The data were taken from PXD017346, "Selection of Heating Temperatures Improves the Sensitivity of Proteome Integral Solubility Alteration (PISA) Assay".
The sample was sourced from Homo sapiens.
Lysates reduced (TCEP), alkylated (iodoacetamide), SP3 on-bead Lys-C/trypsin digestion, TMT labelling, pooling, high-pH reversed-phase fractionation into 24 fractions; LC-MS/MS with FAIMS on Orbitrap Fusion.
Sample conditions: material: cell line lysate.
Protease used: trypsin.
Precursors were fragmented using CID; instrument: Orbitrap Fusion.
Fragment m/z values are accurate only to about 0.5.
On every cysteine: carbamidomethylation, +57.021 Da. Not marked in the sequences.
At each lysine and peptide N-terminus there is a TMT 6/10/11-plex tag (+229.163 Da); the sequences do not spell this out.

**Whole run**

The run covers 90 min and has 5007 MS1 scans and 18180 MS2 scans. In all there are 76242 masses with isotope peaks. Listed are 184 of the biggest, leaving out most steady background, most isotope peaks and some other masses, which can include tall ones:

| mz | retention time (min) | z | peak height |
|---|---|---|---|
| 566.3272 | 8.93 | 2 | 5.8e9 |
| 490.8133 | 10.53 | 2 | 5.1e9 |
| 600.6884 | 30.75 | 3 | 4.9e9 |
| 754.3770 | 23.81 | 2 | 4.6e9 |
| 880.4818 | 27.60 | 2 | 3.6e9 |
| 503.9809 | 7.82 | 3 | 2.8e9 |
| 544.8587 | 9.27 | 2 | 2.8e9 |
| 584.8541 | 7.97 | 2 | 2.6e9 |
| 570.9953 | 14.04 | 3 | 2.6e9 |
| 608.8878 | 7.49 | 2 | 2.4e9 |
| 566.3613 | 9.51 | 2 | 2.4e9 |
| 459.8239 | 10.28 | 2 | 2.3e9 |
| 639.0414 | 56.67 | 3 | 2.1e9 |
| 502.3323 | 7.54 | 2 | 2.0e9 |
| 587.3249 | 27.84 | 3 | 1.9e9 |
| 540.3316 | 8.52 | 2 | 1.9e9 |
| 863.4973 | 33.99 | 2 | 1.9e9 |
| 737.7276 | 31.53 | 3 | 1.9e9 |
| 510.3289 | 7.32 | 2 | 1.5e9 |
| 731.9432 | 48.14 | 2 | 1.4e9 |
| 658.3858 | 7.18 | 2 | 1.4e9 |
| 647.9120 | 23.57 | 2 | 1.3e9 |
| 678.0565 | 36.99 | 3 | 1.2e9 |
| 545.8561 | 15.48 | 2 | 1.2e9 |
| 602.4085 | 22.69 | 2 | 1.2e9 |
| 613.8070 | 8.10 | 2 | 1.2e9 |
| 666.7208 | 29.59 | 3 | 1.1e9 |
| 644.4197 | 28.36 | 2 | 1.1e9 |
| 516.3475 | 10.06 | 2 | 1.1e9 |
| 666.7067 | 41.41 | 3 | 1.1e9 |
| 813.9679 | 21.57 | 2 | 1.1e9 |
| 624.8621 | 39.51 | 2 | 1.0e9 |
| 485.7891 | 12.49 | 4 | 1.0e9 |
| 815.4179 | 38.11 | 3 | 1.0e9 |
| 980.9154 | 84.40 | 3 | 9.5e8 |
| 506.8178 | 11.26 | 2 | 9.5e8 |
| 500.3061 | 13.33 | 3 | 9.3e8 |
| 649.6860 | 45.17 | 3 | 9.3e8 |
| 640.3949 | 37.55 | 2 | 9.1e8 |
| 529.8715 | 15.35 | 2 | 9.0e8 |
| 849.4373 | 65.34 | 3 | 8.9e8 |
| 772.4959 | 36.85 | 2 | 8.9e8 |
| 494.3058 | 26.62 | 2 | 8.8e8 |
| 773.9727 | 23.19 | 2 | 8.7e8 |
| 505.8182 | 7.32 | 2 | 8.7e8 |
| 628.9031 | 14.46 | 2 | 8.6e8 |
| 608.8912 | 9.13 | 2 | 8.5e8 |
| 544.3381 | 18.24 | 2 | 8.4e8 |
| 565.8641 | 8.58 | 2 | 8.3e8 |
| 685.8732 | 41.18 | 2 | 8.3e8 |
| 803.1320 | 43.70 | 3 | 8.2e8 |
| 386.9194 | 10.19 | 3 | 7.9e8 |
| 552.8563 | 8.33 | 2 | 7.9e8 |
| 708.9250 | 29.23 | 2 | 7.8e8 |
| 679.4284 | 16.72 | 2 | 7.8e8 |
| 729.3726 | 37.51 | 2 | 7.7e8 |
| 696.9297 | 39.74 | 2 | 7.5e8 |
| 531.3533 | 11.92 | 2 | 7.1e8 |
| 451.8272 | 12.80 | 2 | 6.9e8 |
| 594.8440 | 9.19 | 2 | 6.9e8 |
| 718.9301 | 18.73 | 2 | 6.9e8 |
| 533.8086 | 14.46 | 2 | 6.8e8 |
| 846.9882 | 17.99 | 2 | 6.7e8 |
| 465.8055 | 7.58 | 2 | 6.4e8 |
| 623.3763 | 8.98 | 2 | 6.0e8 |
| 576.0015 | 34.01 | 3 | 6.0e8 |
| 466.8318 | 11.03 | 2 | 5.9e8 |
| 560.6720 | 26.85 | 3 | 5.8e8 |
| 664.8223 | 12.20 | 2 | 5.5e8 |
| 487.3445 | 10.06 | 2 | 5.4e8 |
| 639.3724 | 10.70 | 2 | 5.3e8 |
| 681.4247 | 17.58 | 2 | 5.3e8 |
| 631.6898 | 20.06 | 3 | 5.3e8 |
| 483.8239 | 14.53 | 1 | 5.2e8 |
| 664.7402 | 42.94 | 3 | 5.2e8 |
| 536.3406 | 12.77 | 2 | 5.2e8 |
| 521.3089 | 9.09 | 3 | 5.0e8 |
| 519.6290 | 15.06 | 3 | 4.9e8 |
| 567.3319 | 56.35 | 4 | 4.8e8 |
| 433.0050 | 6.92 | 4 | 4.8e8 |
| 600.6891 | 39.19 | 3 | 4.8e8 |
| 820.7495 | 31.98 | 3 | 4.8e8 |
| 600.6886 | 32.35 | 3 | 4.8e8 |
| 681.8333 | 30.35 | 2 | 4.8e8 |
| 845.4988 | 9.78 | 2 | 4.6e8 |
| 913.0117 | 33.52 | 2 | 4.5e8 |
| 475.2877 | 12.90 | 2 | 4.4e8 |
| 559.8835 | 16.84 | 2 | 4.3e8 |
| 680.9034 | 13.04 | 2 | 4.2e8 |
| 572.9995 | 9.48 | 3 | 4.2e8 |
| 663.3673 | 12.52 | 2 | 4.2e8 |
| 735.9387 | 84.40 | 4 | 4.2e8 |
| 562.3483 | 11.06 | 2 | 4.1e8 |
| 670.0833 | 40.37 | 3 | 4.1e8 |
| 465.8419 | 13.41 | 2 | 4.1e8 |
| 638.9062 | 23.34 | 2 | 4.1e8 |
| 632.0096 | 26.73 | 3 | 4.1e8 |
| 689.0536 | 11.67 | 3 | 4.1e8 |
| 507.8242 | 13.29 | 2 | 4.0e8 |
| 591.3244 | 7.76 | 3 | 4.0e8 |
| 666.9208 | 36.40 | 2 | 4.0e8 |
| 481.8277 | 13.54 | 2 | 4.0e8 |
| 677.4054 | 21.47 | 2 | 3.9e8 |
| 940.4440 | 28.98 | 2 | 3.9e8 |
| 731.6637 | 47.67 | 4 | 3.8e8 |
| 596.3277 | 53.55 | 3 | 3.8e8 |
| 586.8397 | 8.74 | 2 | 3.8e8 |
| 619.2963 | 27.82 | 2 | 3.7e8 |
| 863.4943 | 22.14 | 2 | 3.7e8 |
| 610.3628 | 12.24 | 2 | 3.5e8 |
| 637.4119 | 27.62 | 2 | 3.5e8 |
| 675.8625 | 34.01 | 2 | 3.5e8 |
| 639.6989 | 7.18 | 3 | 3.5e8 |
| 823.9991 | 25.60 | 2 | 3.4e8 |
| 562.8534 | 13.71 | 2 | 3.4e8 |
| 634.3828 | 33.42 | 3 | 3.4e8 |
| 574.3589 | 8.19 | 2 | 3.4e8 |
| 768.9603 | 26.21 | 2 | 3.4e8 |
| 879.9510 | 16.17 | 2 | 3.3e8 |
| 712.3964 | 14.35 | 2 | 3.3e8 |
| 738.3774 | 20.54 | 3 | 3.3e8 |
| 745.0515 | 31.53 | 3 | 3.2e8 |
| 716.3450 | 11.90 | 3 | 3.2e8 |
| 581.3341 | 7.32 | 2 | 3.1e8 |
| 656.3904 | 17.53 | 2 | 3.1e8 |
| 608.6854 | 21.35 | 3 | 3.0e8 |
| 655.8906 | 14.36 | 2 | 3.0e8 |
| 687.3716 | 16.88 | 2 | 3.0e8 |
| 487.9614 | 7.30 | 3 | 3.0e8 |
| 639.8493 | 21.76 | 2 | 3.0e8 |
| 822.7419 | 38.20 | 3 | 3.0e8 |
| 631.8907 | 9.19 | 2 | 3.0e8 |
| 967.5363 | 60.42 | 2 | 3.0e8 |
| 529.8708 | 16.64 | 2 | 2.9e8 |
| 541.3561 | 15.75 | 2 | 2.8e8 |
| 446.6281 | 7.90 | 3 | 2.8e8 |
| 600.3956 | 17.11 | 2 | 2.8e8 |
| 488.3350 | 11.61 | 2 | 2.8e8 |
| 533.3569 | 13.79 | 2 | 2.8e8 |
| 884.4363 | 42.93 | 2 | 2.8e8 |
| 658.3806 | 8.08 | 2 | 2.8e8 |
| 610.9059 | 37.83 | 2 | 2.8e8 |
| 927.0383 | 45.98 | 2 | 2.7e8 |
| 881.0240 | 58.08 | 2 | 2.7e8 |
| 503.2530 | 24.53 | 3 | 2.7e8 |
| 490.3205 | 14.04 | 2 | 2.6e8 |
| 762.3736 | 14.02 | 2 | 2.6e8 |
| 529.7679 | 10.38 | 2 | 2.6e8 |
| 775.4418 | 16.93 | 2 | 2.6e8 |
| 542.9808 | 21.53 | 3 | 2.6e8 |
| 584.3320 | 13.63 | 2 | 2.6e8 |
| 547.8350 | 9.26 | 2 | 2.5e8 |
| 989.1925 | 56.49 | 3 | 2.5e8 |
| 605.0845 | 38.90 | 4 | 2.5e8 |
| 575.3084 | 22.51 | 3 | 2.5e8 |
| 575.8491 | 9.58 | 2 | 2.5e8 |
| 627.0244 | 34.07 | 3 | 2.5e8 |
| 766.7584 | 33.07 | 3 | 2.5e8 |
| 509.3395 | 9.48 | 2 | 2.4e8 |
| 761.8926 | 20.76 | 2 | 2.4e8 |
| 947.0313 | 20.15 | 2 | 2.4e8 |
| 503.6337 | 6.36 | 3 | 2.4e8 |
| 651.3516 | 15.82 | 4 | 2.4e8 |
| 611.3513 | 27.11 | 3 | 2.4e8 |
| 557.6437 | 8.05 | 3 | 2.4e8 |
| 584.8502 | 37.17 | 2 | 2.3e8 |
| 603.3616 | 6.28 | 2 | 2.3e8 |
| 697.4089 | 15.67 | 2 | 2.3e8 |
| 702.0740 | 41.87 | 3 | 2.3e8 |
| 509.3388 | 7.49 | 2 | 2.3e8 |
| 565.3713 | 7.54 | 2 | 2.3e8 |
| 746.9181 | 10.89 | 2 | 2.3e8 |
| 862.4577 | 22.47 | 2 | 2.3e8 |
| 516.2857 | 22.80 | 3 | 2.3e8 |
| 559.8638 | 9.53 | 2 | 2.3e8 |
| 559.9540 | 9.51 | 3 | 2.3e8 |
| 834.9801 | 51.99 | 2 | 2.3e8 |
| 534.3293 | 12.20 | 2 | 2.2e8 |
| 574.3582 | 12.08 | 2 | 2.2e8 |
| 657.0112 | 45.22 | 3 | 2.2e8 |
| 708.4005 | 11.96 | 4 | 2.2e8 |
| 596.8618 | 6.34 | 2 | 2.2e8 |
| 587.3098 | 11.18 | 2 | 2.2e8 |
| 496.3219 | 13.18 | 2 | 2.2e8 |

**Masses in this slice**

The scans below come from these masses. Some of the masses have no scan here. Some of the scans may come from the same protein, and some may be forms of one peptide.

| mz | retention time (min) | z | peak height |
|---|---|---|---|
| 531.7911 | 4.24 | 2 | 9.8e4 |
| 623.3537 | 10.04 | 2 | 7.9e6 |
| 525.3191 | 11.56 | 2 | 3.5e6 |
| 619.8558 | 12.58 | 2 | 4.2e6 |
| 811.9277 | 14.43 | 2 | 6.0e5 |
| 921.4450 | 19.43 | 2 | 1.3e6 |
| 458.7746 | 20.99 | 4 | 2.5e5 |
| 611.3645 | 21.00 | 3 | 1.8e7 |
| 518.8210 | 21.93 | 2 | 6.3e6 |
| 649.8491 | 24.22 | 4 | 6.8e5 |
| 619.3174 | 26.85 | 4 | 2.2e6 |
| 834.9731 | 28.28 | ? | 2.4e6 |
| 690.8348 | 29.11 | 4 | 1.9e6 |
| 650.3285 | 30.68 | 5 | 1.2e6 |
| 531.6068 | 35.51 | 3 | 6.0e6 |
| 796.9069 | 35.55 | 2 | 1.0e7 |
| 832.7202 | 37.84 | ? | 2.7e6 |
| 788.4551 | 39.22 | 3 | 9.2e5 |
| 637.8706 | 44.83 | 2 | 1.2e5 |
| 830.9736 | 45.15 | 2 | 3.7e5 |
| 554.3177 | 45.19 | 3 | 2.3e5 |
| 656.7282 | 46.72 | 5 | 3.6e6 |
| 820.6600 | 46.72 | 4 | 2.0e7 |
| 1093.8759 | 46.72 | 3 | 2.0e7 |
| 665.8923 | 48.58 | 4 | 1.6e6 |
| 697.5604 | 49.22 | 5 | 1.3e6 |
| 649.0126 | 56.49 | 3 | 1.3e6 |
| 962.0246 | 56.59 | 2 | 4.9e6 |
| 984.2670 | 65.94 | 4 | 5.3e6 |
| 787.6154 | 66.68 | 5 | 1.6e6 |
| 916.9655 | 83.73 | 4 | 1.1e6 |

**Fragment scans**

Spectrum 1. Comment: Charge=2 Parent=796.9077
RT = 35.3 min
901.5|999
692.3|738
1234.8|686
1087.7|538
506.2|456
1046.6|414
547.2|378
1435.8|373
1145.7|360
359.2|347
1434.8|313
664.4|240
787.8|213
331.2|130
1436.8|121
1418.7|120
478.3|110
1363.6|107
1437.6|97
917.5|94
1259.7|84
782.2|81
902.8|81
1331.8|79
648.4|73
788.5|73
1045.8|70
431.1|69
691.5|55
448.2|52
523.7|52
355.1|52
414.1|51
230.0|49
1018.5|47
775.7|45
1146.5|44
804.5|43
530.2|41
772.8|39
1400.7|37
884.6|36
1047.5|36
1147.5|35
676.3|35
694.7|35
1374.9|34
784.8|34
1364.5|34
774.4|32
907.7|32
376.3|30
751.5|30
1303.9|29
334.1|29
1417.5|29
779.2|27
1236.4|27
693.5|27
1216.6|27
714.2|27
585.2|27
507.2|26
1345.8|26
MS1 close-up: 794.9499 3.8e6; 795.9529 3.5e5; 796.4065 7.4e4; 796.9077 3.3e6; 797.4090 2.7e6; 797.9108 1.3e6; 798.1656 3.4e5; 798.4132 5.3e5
Call: EFWPQEVWSR
Confidence: confident
Annotation:
  448.2 y3
  547.2 y4
  676.3 y5
  804.5 y6
  901.5 y7
  1087.7 y8
  1234.8 y9
  359.2 b1
  506.2 b2
  692.3 b3
  917.5 b5
  1046.6 b6
  1145.7 b7
  1331.8 b8
  1418.7 b9
  884.6 y7-NH3
  1216.6 y9-H2O
  1400.7 b9-H2O
  331.2 a1
  478.3 a2
  664.4 a3
  1018.5 a6
  787.8 parent-H2O 2+
  507.2 b2 iso1
  693.5 b3 iso1
  1047.5 b6 iso1
  1146.5 b7 iso1

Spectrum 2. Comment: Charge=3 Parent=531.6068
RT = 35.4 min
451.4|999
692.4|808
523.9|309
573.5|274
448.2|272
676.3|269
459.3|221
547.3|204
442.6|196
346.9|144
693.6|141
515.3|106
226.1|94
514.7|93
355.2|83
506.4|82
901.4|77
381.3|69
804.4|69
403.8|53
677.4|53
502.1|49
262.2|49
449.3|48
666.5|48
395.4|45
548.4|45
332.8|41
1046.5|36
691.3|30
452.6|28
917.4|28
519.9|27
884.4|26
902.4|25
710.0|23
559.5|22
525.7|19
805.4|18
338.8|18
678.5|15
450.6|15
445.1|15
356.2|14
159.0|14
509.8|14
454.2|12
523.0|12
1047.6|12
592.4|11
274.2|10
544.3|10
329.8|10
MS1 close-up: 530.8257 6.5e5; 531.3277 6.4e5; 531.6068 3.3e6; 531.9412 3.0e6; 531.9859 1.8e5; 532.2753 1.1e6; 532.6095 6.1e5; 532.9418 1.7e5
Same neutral mass as scan 1, in a different charge state and at about the same time. Recurring here: scan 1's b3, b5, b6, y3, y4, y5, y6 and y7.
Call: EFWPQEVWSR
Confidence: confident
Annotation:
  262.2 y2
  448.2 y3
  547.3 y4
  676.3 y5
  804.4 y6
  901.4 y7
  451.4 y7 2+
  506.4 b2
  692.4 b3
  346.9 b3 2+
  917.4 b5
  459.3 b5 2+
  1046.5 b6
  523.9 b6 2+
  573.5 b7 2+
  666.5 b8 2+
  710.0 b9 2+
  884.4 y7-NH3
  514.7 b6-H2O 2+
  442.6 y7-NH3 2+ or y7-H2O 2+
  449.3 y3 iso1
  548.4 y4 iso1
  677.4 y5 iso1
  805.4 y6 iso1
  902.4 y7 iso1
  1047.6 b6 iso1

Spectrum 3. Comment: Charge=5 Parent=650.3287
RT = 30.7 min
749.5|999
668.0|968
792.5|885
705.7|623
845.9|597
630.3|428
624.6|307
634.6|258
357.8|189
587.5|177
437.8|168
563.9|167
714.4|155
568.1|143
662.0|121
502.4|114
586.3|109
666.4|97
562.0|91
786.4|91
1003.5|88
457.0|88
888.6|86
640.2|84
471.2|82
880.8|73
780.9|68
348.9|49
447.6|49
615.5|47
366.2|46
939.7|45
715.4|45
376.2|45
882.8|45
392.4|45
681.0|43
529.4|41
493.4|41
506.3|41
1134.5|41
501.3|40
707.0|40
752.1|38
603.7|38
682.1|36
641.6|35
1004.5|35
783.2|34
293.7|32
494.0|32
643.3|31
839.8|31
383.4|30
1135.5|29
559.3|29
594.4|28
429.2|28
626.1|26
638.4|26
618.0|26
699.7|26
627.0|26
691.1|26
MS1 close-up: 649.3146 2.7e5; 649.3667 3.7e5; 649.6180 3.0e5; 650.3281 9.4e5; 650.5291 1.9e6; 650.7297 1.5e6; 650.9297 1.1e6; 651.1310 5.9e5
Call: QLDQCEMILQASEYEDLEHKPGR
Confidence: confident
Annotation:
  563.9 y12 3+
  587.5 y13 3+
  630.3 y14 3+
  668.0 y15 3+
  705.7 y16 3+
  749.5 y17 3+
  845.9 y19 3+
  471.2 b2
  586.3 b3
  714.4 b4
  357.8 b4 2+
  437.8 b5 2+
  1003.5 b6
  502.4 b6 2+
  1134.5 b7
  888.6 b13 2+
  786.4 y18-H2O 3+ or y18-NH3 3+
  792.5 y11-H2O 2+ or y18 3+
  715.4 b4 iso1
  1004.5 b6 iso1
  1135.5 b7 iso1

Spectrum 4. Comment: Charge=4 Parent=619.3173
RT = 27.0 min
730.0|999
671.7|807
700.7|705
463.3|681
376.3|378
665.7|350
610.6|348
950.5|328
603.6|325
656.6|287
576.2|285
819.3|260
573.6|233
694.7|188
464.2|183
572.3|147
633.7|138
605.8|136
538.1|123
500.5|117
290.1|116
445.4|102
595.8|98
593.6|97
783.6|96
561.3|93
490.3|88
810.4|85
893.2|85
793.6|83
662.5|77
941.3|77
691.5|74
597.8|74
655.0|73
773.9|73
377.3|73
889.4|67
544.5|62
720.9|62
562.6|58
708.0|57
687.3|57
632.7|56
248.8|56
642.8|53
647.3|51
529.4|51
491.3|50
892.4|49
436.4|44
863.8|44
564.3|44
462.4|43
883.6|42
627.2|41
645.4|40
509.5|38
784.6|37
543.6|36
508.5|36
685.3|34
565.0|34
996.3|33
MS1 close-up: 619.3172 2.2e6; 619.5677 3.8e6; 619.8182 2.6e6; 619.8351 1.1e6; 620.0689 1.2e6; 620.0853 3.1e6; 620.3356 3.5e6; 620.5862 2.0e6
Call: QTIDN(deam)SQGAYQEAFDISK
Confidence: fairly confident
Annotation:
  376.3 y1
  463.3 y2
  576.2 y3
  691.5 y4
  665.7 y9 2+
  700.7 y10 2+
  793.6 y12 2+
  572.3 b3
  687.3 b4
  889.4 b6
  573.6 b9 2+
  655.0 b10 2+
  783.6 b12 2+
  819.3 b13 2+
  445.4 b6 2+ or y2-H2O
  377.3 y1 iso1
  464.2 y2 iso1

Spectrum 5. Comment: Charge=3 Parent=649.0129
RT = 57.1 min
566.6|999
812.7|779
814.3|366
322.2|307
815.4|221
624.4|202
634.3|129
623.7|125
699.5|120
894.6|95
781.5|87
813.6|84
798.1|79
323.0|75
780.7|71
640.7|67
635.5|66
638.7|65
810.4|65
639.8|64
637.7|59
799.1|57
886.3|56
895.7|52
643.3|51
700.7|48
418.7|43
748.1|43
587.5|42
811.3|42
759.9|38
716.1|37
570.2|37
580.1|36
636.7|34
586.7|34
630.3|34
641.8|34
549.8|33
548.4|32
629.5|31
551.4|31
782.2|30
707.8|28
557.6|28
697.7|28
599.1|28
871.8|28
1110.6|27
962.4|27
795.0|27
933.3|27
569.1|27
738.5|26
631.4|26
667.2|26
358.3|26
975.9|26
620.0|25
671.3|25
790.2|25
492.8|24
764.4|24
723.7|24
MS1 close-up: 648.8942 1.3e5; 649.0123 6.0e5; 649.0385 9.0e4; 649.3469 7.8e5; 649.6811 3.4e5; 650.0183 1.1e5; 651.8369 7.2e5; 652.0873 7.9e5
Call: QVLEDFPTISLEFR with a sodium ion in place of a proton (+21.982 Da); the site is not settled
Confidence: fairly confident
Annotation:
  322.2 y2
  492.8 y8 2+
  566.6 y9 2+
  623.7 y10 2+
  358.3 b1
  699.5 b4
  814.3 b5
  812.7 b12 2+
  700.7 b4 iso1
  815.4 b5 iso1

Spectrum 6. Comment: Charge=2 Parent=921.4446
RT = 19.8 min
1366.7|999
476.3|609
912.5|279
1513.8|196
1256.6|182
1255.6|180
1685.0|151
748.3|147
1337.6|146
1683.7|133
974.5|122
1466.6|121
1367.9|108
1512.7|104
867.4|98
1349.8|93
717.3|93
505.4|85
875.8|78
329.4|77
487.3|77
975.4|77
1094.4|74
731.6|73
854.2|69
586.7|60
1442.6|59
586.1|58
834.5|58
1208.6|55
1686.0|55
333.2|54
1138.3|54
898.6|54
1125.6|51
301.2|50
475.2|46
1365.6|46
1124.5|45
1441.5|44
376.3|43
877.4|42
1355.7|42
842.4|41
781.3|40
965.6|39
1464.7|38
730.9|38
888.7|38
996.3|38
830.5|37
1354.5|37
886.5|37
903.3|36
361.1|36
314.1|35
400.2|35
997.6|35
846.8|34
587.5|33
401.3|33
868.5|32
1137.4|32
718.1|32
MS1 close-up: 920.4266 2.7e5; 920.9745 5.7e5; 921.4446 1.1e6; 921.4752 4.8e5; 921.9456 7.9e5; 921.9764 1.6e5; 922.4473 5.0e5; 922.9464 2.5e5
Call: MDPNFMENEEK
Confidence: confident
Annotation:
  376.3 y1
  505.4 y2
  748.3 y4
  877.4 y5
  1366.7 y9
  361.1 b1
  476.3 b2
  834.5 b5
  1094.4 b7
  1208.6 b8
  1337.6 b9
  1466.6 b10
  487.3 y2-H2O
  1464.7 y10-NH3
  333.2 a1
  912.5 parent-H2O 2+
  1367.9 y9 iso1

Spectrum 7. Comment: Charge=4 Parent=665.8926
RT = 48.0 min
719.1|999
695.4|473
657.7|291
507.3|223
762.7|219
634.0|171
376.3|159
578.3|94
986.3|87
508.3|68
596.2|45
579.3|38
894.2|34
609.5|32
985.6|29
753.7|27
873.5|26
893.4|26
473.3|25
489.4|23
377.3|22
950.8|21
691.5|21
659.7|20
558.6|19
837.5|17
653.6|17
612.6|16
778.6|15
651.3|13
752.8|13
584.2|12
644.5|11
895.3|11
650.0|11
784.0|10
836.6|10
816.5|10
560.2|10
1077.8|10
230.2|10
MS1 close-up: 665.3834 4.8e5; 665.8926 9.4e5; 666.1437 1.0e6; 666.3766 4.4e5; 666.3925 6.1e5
Call: NNTLMGKPTEGALIALAMK
Confidence: confident
Annotation:
  376.3 y1
  507.3 y2
  578.3 y3
  691.5 y4
  762.7 y5
  609.5 b7 2+
  893.4 b13 2+
  985.6 b15 2+
  489.4 y2-H2O
  695.4 y16-H2O 3+ or b16 3+
  377.3 y1 iso1
  508.3 y2 iso1
  579.3 y3 iso1

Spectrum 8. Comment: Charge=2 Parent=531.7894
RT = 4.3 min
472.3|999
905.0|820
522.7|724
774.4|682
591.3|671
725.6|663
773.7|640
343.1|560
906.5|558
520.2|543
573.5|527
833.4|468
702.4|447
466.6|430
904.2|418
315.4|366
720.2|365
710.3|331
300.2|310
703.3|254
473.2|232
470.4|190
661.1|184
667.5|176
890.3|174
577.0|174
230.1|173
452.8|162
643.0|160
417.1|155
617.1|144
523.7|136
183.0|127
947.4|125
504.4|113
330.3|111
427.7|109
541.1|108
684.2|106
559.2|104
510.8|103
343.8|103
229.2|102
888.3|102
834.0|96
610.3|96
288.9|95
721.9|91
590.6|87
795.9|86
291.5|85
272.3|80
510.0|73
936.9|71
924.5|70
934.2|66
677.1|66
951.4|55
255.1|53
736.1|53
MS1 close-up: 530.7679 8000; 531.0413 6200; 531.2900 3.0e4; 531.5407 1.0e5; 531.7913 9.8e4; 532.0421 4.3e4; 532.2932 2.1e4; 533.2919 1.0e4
Call: LESSGAGGR
Confidence: fairly confident
Annotation:
  417.1 y5
  591.3 y7
  720.2 y8
  472.3 b2
  559.2 b3
  774.4 b6
  888.3 b8
  522.7 parent-H2O 2+
  473.2 b2 iso1

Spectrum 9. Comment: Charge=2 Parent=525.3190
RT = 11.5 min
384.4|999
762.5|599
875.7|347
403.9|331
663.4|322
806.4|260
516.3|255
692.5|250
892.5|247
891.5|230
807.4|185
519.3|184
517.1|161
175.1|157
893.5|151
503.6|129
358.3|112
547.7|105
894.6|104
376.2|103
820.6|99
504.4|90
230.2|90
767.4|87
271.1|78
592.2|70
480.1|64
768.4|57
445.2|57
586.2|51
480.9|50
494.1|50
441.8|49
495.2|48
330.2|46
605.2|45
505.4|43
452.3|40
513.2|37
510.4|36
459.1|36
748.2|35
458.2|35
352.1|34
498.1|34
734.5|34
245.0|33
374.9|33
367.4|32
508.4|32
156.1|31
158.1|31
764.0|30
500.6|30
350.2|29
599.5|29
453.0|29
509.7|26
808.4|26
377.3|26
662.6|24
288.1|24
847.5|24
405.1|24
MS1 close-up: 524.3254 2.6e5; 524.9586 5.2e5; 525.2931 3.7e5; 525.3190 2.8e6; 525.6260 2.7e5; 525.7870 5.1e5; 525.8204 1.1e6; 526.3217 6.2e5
Call: QSFAVLR
Confidence: confident
Annotation:
  175.1 y1
  288.1 y2
  692.5 y6
  358.3 b1
  663.4 b4
  762.5 b5
  875.7 b6
  158.1 y1-NH3
  330.2 a1
  734.5 a5
  516.3 parent-H2O 2+

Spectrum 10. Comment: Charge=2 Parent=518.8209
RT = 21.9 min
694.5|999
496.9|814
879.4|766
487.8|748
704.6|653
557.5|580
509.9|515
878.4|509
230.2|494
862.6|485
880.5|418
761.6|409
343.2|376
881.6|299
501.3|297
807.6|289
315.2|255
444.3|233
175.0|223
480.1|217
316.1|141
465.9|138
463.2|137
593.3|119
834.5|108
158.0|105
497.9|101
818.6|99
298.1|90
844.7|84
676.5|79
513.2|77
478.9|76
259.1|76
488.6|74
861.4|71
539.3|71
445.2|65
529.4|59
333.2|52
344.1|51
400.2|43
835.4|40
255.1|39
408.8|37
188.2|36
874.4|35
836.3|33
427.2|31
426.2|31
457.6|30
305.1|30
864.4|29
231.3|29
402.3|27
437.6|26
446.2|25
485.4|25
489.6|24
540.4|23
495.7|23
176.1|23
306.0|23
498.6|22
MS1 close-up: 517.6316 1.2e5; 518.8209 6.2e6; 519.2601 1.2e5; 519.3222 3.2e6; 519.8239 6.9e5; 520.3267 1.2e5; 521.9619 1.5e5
Call: ITIFGTR
Confidence: confident
Annotation:
  175.0 y1
  333.2 y3
  480.1 y4
  593.3 y5
  694.5 y6
  343.2 b1
  444.3 b2
  557.5 b3
  704.6 b4
  761.6 b5
  862.6 b6
  158.0 y1-NH3
  463.2 y4-NH3
  426.2 b2-H2O
  539.3 b3-H2O
  844.7 b6-H2O
  529.4 a3
  834.5 a6
  315.2 a1 or y3-H2O
  509.9 parent-H2O 2+
  445.2 b2 iso1
  540.4 b3-H2O iso1

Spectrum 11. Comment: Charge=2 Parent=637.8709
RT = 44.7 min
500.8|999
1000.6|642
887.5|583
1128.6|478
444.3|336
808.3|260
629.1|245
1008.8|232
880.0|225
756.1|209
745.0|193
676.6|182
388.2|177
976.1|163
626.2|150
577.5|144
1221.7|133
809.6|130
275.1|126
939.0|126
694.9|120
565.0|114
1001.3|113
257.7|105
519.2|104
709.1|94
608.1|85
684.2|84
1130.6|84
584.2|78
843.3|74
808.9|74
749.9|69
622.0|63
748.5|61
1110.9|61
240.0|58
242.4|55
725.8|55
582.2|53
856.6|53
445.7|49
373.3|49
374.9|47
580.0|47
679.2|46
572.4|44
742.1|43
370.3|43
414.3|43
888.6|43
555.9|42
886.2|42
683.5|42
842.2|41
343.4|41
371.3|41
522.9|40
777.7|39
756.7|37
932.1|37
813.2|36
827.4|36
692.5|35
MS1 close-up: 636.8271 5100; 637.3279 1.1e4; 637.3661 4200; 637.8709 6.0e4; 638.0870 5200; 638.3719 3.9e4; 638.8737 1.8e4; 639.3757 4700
Call: no reliable match

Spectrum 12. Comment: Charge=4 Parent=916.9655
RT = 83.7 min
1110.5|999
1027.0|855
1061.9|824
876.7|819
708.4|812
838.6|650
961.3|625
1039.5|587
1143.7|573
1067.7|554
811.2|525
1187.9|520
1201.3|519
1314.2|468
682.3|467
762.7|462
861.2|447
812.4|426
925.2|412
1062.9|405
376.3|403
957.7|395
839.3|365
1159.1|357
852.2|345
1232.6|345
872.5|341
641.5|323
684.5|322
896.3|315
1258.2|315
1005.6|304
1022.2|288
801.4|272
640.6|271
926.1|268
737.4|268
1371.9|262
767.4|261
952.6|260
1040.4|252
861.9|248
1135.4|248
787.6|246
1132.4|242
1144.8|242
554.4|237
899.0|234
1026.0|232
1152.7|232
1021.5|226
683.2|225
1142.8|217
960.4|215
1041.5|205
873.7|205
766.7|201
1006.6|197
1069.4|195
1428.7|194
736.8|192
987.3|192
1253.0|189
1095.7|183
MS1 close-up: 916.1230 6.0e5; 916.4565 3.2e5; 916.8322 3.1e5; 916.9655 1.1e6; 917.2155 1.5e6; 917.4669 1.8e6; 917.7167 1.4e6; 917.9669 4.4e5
Call: AADPVSPLLHELTFQAMAYDLLDIEQDTYR
Confidence: confident
Annotation:
  554.4 y4
  682.3 y5
  811.2 y6
  1039.5 y8
  1152.7 y9
  873.7 y14 2+
  737.4 b12 2+
  787.6 b13 2+
  861.2 b14 2+
  925.2 b15 2+
  1026.0 b17 2+
  1061.9 b18 2+
  1021.5 y8-H2O
  683.2 y5 iso1
  1040.4 y8 iso1

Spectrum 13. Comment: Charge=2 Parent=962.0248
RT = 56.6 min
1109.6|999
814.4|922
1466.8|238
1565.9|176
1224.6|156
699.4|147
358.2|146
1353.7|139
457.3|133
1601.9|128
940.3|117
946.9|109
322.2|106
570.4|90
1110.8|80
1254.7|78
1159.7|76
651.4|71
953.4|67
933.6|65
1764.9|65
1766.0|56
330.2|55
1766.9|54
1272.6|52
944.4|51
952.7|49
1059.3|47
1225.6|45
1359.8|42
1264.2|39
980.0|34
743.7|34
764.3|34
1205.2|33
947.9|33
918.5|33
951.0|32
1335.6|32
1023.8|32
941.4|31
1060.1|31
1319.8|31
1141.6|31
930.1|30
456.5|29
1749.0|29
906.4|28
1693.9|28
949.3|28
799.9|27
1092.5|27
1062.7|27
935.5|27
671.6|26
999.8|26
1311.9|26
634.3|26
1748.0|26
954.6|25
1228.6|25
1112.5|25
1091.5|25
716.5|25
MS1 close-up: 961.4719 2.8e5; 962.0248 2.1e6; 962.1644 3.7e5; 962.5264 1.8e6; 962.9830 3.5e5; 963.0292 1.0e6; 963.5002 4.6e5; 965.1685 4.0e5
Relative to scan 5, this peptide measures about 21.98 Da lighter. The peaks in common include scan 5's b1, b4, b5 and y2.
Call: QVLEDFPTISLEFR
Confidence: confident
Annotation:
  322.2 y2
  651.4 y5
  764.3 y6
  1109.6 y9
  1224.6 y10
  1353.7 y11
  1466.8 y12
  1565.9 y13
  358.2 b1
  457.3 b2
  570.4 b3
  699.4 b4
  814.4 b5
  1159.7 b8
  1272.6 b9
  1359.8 b10
  1601.9 b12
  1749.0 b13
  634.3 y5-NH3
  1091.5 y9-H2O
  1092.5 y9-NH3
  1335.6 y11-H2O
  1141.6 b8-H2O
  1254.7 b9-H2O
  330.2 a1
  933.6 a6
  1110.8 y9 iso1
  1225.6 y10 iso1

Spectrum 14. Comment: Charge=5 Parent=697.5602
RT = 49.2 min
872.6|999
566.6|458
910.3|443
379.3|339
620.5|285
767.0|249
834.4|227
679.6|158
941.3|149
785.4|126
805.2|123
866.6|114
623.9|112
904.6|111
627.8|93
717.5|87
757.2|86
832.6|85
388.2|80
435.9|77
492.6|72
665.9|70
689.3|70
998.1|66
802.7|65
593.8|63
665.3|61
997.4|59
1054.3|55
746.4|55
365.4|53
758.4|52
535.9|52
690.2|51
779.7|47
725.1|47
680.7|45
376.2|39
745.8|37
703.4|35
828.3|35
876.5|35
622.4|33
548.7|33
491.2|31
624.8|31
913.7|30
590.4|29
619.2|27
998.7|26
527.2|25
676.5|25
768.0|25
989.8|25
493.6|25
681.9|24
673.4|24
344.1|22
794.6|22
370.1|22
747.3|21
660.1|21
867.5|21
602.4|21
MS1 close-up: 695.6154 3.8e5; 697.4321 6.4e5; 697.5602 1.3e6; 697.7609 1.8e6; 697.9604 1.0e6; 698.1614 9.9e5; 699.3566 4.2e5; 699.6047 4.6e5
Call: NFEHLNSDFDRYLLLMDLQDRNEK
Confidence: confident
Annotation:
  376.2 y1
  619.2 y3
  388.2 y4 2+
  566.6 y7 2+
  623.9 y8 2+
  679.6 y14 3+
  767.0 y16 3+
  805.2 y17 3+
  834.4 y18 3+
  910.3 y20 3+
  344.1 b1
  491.2 b2
  620.5 b3
  757.2 b4
  379.3 b4 2+
  941.3 b13 2+
  785.4 b17 3+
  627.8 b13 3+ or y13 3+
  872.6 y19 3+ or y5-H2O

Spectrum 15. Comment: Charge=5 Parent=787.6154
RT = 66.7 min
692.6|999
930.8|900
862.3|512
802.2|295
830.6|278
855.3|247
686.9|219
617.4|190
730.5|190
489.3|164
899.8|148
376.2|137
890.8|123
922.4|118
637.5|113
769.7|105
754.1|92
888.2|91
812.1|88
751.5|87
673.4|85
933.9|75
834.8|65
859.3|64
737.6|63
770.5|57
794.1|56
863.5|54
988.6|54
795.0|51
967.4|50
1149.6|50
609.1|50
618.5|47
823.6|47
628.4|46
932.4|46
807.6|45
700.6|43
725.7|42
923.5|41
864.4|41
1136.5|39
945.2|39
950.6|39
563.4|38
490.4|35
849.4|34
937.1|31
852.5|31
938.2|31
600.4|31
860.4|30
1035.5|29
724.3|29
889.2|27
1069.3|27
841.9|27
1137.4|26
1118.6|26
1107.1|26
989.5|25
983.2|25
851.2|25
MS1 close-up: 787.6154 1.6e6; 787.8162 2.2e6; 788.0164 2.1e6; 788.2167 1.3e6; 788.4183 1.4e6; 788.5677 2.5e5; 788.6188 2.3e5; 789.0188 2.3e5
Call: AFEDDDITHVEGSVDPIRDIEIIHEELQLK
Confidence: confident
Annotation:
  376.2 y1
  489.3 y2
  617.4 y3
  730.5 y4
  988.6 y6
  692.6 y15 3+
  812.1 y19 3+
  888.2 y21 3+
  922.4 b6
  1136.5 b8
  637.5 b9 2+
  686.9 b10 2+
  751.5 b11 2+
  930.8 b15 2+
  899.8 b22 3+
  1118.6 b8-H2O
  855.3 y12 2+ or y20 3+
  490.4 y2 iso1
  618.5 y3 iso1
  923.5 b6 iso1
  1137.4 b8 iso1

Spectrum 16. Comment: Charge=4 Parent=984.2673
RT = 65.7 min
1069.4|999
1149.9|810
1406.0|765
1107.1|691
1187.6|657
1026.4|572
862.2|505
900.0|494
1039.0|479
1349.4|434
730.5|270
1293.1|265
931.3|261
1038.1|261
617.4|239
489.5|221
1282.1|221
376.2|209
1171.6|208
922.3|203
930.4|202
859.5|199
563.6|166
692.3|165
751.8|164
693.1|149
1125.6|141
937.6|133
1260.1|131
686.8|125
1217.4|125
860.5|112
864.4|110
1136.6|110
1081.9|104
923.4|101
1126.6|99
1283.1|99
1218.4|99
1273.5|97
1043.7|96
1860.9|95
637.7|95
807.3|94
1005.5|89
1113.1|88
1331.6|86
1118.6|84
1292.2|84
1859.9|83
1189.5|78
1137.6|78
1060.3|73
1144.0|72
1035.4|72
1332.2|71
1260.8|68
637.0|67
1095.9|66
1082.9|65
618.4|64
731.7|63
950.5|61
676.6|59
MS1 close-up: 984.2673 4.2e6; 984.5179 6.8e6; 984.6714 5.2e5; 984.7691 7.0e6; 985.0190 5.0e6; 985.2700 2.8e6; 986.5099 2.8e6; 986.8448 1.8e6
The same neutral mass as scan 15, at another charge. Recurring here: that scan's b6, b8, b10 2+, b15 2+, y1, y2, y3 and y4.
Call: AFEDDDITHVEGSVDPIRDIEIIHEELQLK
Confidence: confident
Annotation:
  376.2 y1
  489.5 y2
  617.4 y3
  730.5 y4
  859.5 y5
  1125.6 y7
  676.6 y9 2+
  1038.1 y15 2+
  1095.9 y16 2+
  1217.4 y19 2+
  1282.1 y20 2+
  1331.6 y21 2+
  1081.9 y26 3+
  692.3 b4
  807.3 b5
  922.3 b6
  1136.6 b8
  1273.5 b9
  686.8 b10 2+
  1859.9 b15
  930.4 b15 2+
  1292.2 b21 2+
  618.4 y3 iso1
  731.7 y4 iso1
  860.5 y5 iso1
  923.4 b6 iso1
  1126.6 y7 iso1
  1137.6 b8 iso1
  1860.9 b15 iso1

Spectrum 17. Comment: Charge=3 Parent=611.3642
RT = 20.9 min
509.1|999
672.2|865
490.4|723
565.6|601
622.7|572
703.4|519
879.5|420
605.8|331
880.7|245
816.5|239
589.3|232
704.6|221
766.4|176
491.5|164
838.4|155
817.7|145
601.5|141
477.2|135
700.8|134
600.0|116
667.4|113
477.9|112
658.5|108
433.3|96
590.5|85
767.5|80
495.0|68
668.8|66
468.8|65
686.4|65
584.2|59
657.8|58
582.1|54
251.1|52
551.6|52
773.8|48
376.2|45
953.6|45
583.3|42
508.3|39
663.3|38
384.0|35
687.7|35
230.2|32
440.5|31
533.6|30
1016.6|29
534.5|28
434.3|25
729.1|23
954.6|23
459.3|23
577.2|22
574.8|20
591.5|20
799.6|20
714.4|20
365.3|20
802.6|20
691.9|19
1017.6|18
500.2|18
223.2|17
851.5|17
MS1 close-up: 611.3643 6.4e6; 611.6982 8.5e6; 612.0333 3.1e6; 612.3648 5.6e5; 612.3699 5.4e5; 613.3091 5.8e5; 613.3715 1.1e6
Call: GPPGEVIHLNVGGK
Confidence: confident
Annotation:
  376.2 y1
  433.3 y2
  490.4 y3
  589.3 y4
  703.4 y5
  816.5 y6
  953.6 y7
  477.2 y7 2+
  583.3 y9 2+
  667.4 b5
  766.4 b6
  879.5 b7
  440.5 b7 2+
  1016.6 b8
  509.1 b8 2+
  565.6 b9 2+
  622.7 b10 2+
  672.2 b11 2+
  700.8 b12 2+
  729.1 b13 2+
  686.4 y5-NH3
  434.3 y2 iso1
  491.5 y3 iso1
  590.5 y4 iso1
  704.6 y5 iso1
  767.5 b6 iso1
  817.7 y6 iso1
  880.7 b7 iso1
  954.6 y7 iso1
  1017.6 b8 iso1

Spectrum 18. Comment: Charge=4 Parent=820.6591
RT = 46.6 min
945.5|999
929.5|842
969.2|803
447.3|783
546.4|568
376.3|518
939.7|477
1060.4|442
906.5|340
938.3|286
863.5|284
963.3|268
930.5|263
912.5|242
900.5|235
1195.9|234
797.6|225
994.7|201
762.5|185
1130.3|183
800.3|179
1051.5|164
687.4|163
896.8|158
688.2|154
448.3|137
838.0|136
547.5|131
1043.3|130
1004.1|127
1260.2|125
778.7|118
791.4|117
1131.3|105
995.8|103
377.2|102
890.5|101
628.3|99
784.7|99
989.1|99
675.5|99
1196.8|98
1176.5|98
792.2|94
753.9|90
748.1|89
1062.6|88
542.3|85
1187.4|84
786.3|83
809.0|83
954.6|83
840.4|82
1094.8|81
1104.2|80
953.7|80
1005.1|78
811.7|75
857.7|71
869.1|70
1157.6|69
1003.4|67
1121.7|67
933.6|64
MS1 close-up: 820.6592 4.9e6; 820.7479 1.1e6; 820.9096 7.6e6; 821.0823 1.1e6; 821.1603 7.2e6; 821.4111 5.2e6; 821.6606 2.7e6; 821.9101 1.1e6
Call: QLAEEEPMDTDQGNSMLSAIQSEVAK
Confidence: confident
Annotation:
  376.3 y1
  447.3 y2
  546.4 y3
  675.5 y4
  762.5 y5
  890.5 y6
  896.8 y15 2+
  542.3 b3
  929.5 b6
  1157.6 b8
  938.3 b15 2+
  1003.4 b16 2+
  1060.4 b17 2+
  1195.9 b20 2+
  377.2 y1 iso1
  448.3 y2 iso1
  547.5 y3 iso1
  930.5 b6 iso1

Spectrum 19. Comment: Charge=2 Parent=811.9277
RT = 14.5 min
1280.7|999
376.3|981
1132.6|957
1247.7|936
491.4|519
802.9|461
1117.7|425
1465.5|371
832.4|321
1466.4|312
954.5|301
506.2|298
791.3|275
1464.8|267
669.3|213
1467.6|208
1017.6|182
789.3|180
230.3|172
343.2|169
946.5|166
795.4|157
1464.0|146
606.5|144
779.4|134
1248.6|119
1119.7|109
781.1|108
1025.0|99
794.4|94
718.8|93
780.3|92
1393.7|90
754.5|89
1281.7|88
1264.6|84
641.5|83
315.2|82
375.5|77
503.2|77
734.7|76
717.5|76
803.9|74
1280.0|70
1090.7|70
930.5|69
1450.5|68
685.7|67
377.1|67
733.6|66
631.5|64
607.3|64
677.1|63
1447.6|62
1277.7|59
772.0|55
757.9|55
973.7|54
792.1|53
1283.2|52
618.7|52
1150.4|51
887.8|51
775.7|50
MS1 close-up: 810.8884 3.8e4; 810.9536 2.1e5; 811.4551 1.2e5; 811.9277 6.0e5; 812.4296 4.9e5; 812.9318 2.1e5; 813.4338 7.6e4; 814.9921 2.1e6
Call: IYYYNADDK
Confidence: confident
Annotation:
  376.3 y1
  491.4 y2
  606.5 y3
  791.3 y5
  954.5 y6
  1117.7 y7
  1280.7 y8
  343.2 b1
  506.2 b2
  669.3 b3
  832.4 b4
  946.5 b5
  1017.6 b6
  1132.6 b7
  1247.7 b8
  315.2 a1
  641.5 a3
  802.9 parent-H2O 2+
  377.1 y1 iso1
  1248.6 b8 iso1
  1281.7 y8 iso1

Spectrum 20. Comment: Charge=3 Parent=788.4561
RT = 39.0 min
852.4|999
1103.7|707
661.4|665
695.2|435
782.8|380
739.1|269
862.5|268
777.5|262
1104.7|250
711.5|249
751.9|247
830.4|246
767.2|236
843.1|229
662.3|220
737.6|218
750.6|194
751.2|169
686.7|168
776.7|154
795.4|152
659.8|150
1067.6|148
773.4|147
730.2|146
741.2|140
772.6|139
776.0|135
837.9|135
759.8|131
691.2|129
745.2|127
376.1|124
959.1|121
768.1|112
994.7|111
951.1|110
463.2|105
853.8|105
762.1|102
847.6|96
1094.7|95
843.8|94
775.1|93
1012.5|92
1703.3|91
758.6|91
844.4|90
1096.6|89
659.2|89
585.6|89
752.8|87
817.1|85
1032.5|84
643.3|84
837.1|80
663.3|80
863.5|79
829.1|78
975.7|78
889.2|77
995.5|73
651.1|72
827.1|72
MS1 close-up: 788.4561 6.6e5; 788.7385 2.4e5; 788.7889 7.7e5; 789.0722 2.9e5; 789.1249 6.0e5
Call: AFNERPIIFALSNPTSK
Confidence: confident
Annotation:
  376.1 y1
  463.2 y2
  661.4 y4
  862.5 y6
  975.7 y7
  837.1 y13 2+
  1032.5 y16 2+
  691.2 b4
  847.6 b5
  659.8 b9 2+
  695.2 b10 2+
  751.9 b11 2+
  795.4 b12 2+
  852.4 b13 2+
  951.1 b15 2+
  994.7 b16 2+
  844.4 y6-H2O
  830.4 b5-NH3
  843.1 b13-H2O 2+
  782.8 parent-H2O 3+
  662.3 y4 iso1
  863.5 y6 iso1

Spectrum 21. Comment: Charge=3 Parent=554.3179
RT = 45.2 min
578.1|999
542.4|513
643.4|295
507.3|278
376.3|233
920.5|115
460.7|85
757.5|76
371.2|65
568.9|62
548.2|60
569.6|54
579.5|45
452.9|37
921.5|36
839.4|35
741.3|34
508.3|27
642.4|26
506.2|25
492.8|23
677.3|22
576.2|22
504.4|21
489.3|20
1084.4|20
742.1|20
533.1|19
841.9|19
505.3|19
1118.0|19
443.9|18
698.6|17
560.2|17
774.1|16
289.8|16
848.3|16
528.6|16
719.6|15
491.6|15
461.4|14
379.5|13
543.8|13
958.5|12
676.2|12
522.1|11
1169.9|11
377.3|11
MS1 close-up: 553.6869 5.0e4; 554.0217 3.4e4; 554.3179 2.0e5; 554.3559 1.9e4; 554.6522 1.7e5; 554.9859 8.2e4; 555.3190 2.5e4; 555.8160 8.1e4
Call: LAETLYYAMK
Confidence: confident
Annotation:
  376.3 y1
  507.3 y2
  741.3 y4
  371.2 y4 2+
  452.9 y5 2+
  757.5 b5
  920.5 b6
  460.7 b6 2+
  542.4 b7 2+
  578.1 b8 2+
  643.4 b9 2+
  489.3 y2-H2O
  568.9 b8-H2O 2+
  377.3 y1 iso1
  508.3 y2 iso1
  921.5 b6 iso1

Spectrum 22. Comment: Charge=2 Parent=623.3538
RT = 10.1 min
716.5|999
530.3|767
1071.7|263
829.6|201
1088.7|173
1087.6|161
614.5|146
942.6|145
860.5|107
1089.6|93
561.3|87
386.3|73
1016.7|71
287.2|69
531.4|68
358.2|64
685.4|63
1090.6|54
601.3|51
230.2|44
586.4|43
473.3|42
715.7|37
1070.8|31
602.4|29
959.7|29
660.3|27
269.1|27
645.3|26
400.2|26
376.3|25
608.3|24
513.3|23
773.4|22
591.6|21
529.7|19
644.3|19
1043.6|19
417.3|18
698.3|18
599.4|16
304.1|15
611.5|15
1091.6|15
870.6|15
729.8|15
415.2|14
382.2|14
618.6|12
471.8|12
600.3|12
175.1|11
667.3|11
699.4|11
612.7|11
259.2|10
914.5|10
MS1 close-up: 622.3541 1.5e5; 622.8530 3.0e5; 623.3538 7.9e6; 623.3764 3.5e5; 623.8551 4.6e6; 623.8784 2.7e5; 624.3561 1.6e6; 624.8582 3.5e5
Call: GVSQDLLER
Confidence: confident
Annotation:
  417.3 y3
  530.3 y4
  645.3 y5
  773.4 y6
  860.5 y7
  959.7 y8
  386.3 b2
  473.3 b3
  601.3 b4
  716.5 b5
  829.6 b6
  942.6 b7
  1071.7 b8
  400.2 y3-NH3
  513.3 y4-NH3
  358.2 a2
  614.5 parent-H2O 2+
  531.4 y4 iso1

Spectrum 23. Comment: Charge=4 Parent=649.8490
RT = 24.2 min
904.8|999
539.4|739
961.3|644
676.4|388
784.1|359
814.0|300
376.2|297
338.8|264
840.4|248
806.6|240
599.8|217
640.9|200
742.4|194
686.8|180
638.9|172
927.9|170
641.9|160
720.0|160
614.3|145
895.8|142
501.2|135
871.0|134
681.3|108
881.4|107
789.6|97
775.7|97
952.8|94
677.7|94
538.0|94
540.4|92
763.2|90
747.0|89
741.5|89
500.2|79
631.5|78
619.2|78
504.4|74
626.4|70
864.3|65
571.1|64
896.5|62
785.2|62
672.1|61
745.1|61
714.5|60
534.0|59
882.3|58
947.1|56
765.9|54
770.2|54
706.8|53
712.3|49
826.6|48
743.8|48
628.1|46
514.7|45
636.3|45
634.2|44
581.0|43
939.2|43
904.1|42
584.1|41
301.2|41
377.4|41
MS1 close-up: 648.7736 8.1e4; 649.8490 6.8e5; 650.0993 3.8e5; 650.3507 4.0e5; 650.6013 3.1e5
Call: ASLLQNESTNEQLQIHYK plus a sodium ion in place of a proton (+21.982 Da), site not determined
Confidence: fairly confident
Annotation:
  376.2 y1
  539.4 y2
  676.4 y3
  338.8 y3 2+
  789.6 y4
  712.3 y9 2+
  763.2 y10 2+
  806.6 y11 2+
  871.0 y12 2+
  927.9 y13 2+
  301.2 b1
  501.2 b3
  614.3 b4
  742.4 b5
  720.0 b11 2+
  784.1 b12 2+
  840.4 b13 2+
  904.8 b14 2+
  961.3 b15 2+
  377.4 y1 iso1
  540.4 y2 iso1

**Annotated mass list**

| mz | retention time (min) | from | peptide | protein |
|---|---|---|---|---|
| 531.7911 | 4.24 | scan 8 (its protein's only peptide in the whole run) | LESSGAGGR | MLF2 (rests on one peptide) |
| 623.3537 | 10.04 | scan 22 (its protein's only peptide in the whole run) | GVSQDLLER | CDT1 (rests on one peptide) |
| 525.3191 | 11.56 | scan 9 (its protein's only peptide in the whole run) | QSFAVLR | SSH3 (rests on one peptide) |
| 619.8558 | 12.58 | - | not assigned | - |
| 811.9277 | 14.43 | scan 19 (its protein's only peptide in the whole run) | IYYYNADDK | PRPF40B (rests on one peptide) |
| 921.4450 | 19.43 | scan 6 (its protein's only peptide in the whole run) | MDPNFMENEEK | CWC22 (rests on one peptide) |
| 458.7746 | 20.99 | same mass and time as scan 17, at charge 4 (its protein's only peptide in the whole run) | GPPGEVIHLNVGGK | SHKBP1 (rests on one peptide) |
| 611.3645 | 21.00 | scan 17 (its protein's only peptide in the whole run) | GPPGEVIHLNVGGK | SHKBP1 (rests on one peptide) |
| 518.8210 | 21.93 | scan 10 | ITIFGTR | ANXA5 |
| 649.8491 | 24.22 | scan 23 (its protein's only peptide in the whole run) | ASLLQNESTNEQLQIHYK plus a sodium ion in place of a proton (+21.982 Da), site not determined | COPS4 (rests on one peptide) |
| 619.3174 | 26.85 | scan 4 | QTIDN(deam)SQGAYQEAFDISK | YWHAQ |
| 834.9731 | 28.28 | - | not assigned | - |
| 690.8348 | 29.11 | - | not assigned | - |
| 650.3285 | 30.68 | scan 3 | QLDQCEMILQASEYEDLEHKPGR | HDDC2 |
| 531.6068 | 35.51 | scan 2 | EFWPQEVWSR | FDFT1 |
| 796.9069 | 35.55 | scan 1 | EFWPQEVWSR | FDFT1 |
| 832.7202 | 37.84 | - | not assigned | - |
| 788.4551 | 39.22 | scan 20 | AFNERPIIFALSNPTSK | ME1 |
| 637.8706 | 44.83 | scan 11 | not assigned | - |
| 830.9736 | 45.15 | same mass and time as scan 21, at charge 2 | LAETLYYAMK | ANXA5 |
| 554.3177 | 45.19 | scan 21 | LAETLYYAMK | ANXA5 |
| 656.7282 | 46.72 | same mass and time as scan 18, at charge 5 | QLAEEEPMDTDQGNSMLSAIQSEVAK | UCHL5 |
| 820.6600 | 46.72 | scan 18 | QLAEEEPMDTDQGNSMLSAIQSEVAK | UCHL5 |
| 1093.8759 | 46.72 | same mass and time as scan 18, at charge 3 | QLAEEEPMDTDQGNSMLSAIQSEVAK | UCHL5 |
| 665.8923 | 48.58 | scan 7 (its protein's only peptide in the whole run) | NNTLMGKPTEGALIALAMK | ATP2C1 (rests on one peptide) |
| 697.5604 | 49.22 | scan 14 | NFEHLNSDFDRYLLLMDLQDRNEK | ME1 |
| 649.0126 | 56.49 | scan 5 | QVLEDFPTISLEFR with a sodium ion in place of a proton (+21.982 Da); the site is not settled | FDFT1 |
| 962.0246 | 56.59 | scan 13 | QVLEDFPTISLEFR | FDFT1 |
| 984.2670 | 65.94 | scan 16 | AFEDDDITHVEGSVDPIRDIEIIHEELQLK | OLA1 |
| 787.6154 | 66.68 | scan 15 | AFEDDDITHVEGSVDPIRDIEIIHEELQLK | OLA1 |
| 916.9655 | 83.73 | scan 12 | AADPVSPLLHELTFQAMAYDLLDIEQDTYR | STXBP2 |

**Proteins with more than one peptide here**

- Scans 1, 2, 5 and 13: 2 peptides of Squalene synthase (FDFT1, P37268). These scans cover residues 120-133 and 229-238 of its 417 residues.
- Scans 10 and 21: 2 peptides of Annexin A5 (ANXA5, P08758). These scans cover residues 195-201 and 251-260 of its 320 residues.
- Scans 14 and 20: 2 peptides of NADP-dependent malic enzyme (ME1, P48163). These scans cover residues 61-84 and 396-412 of its 572 residues.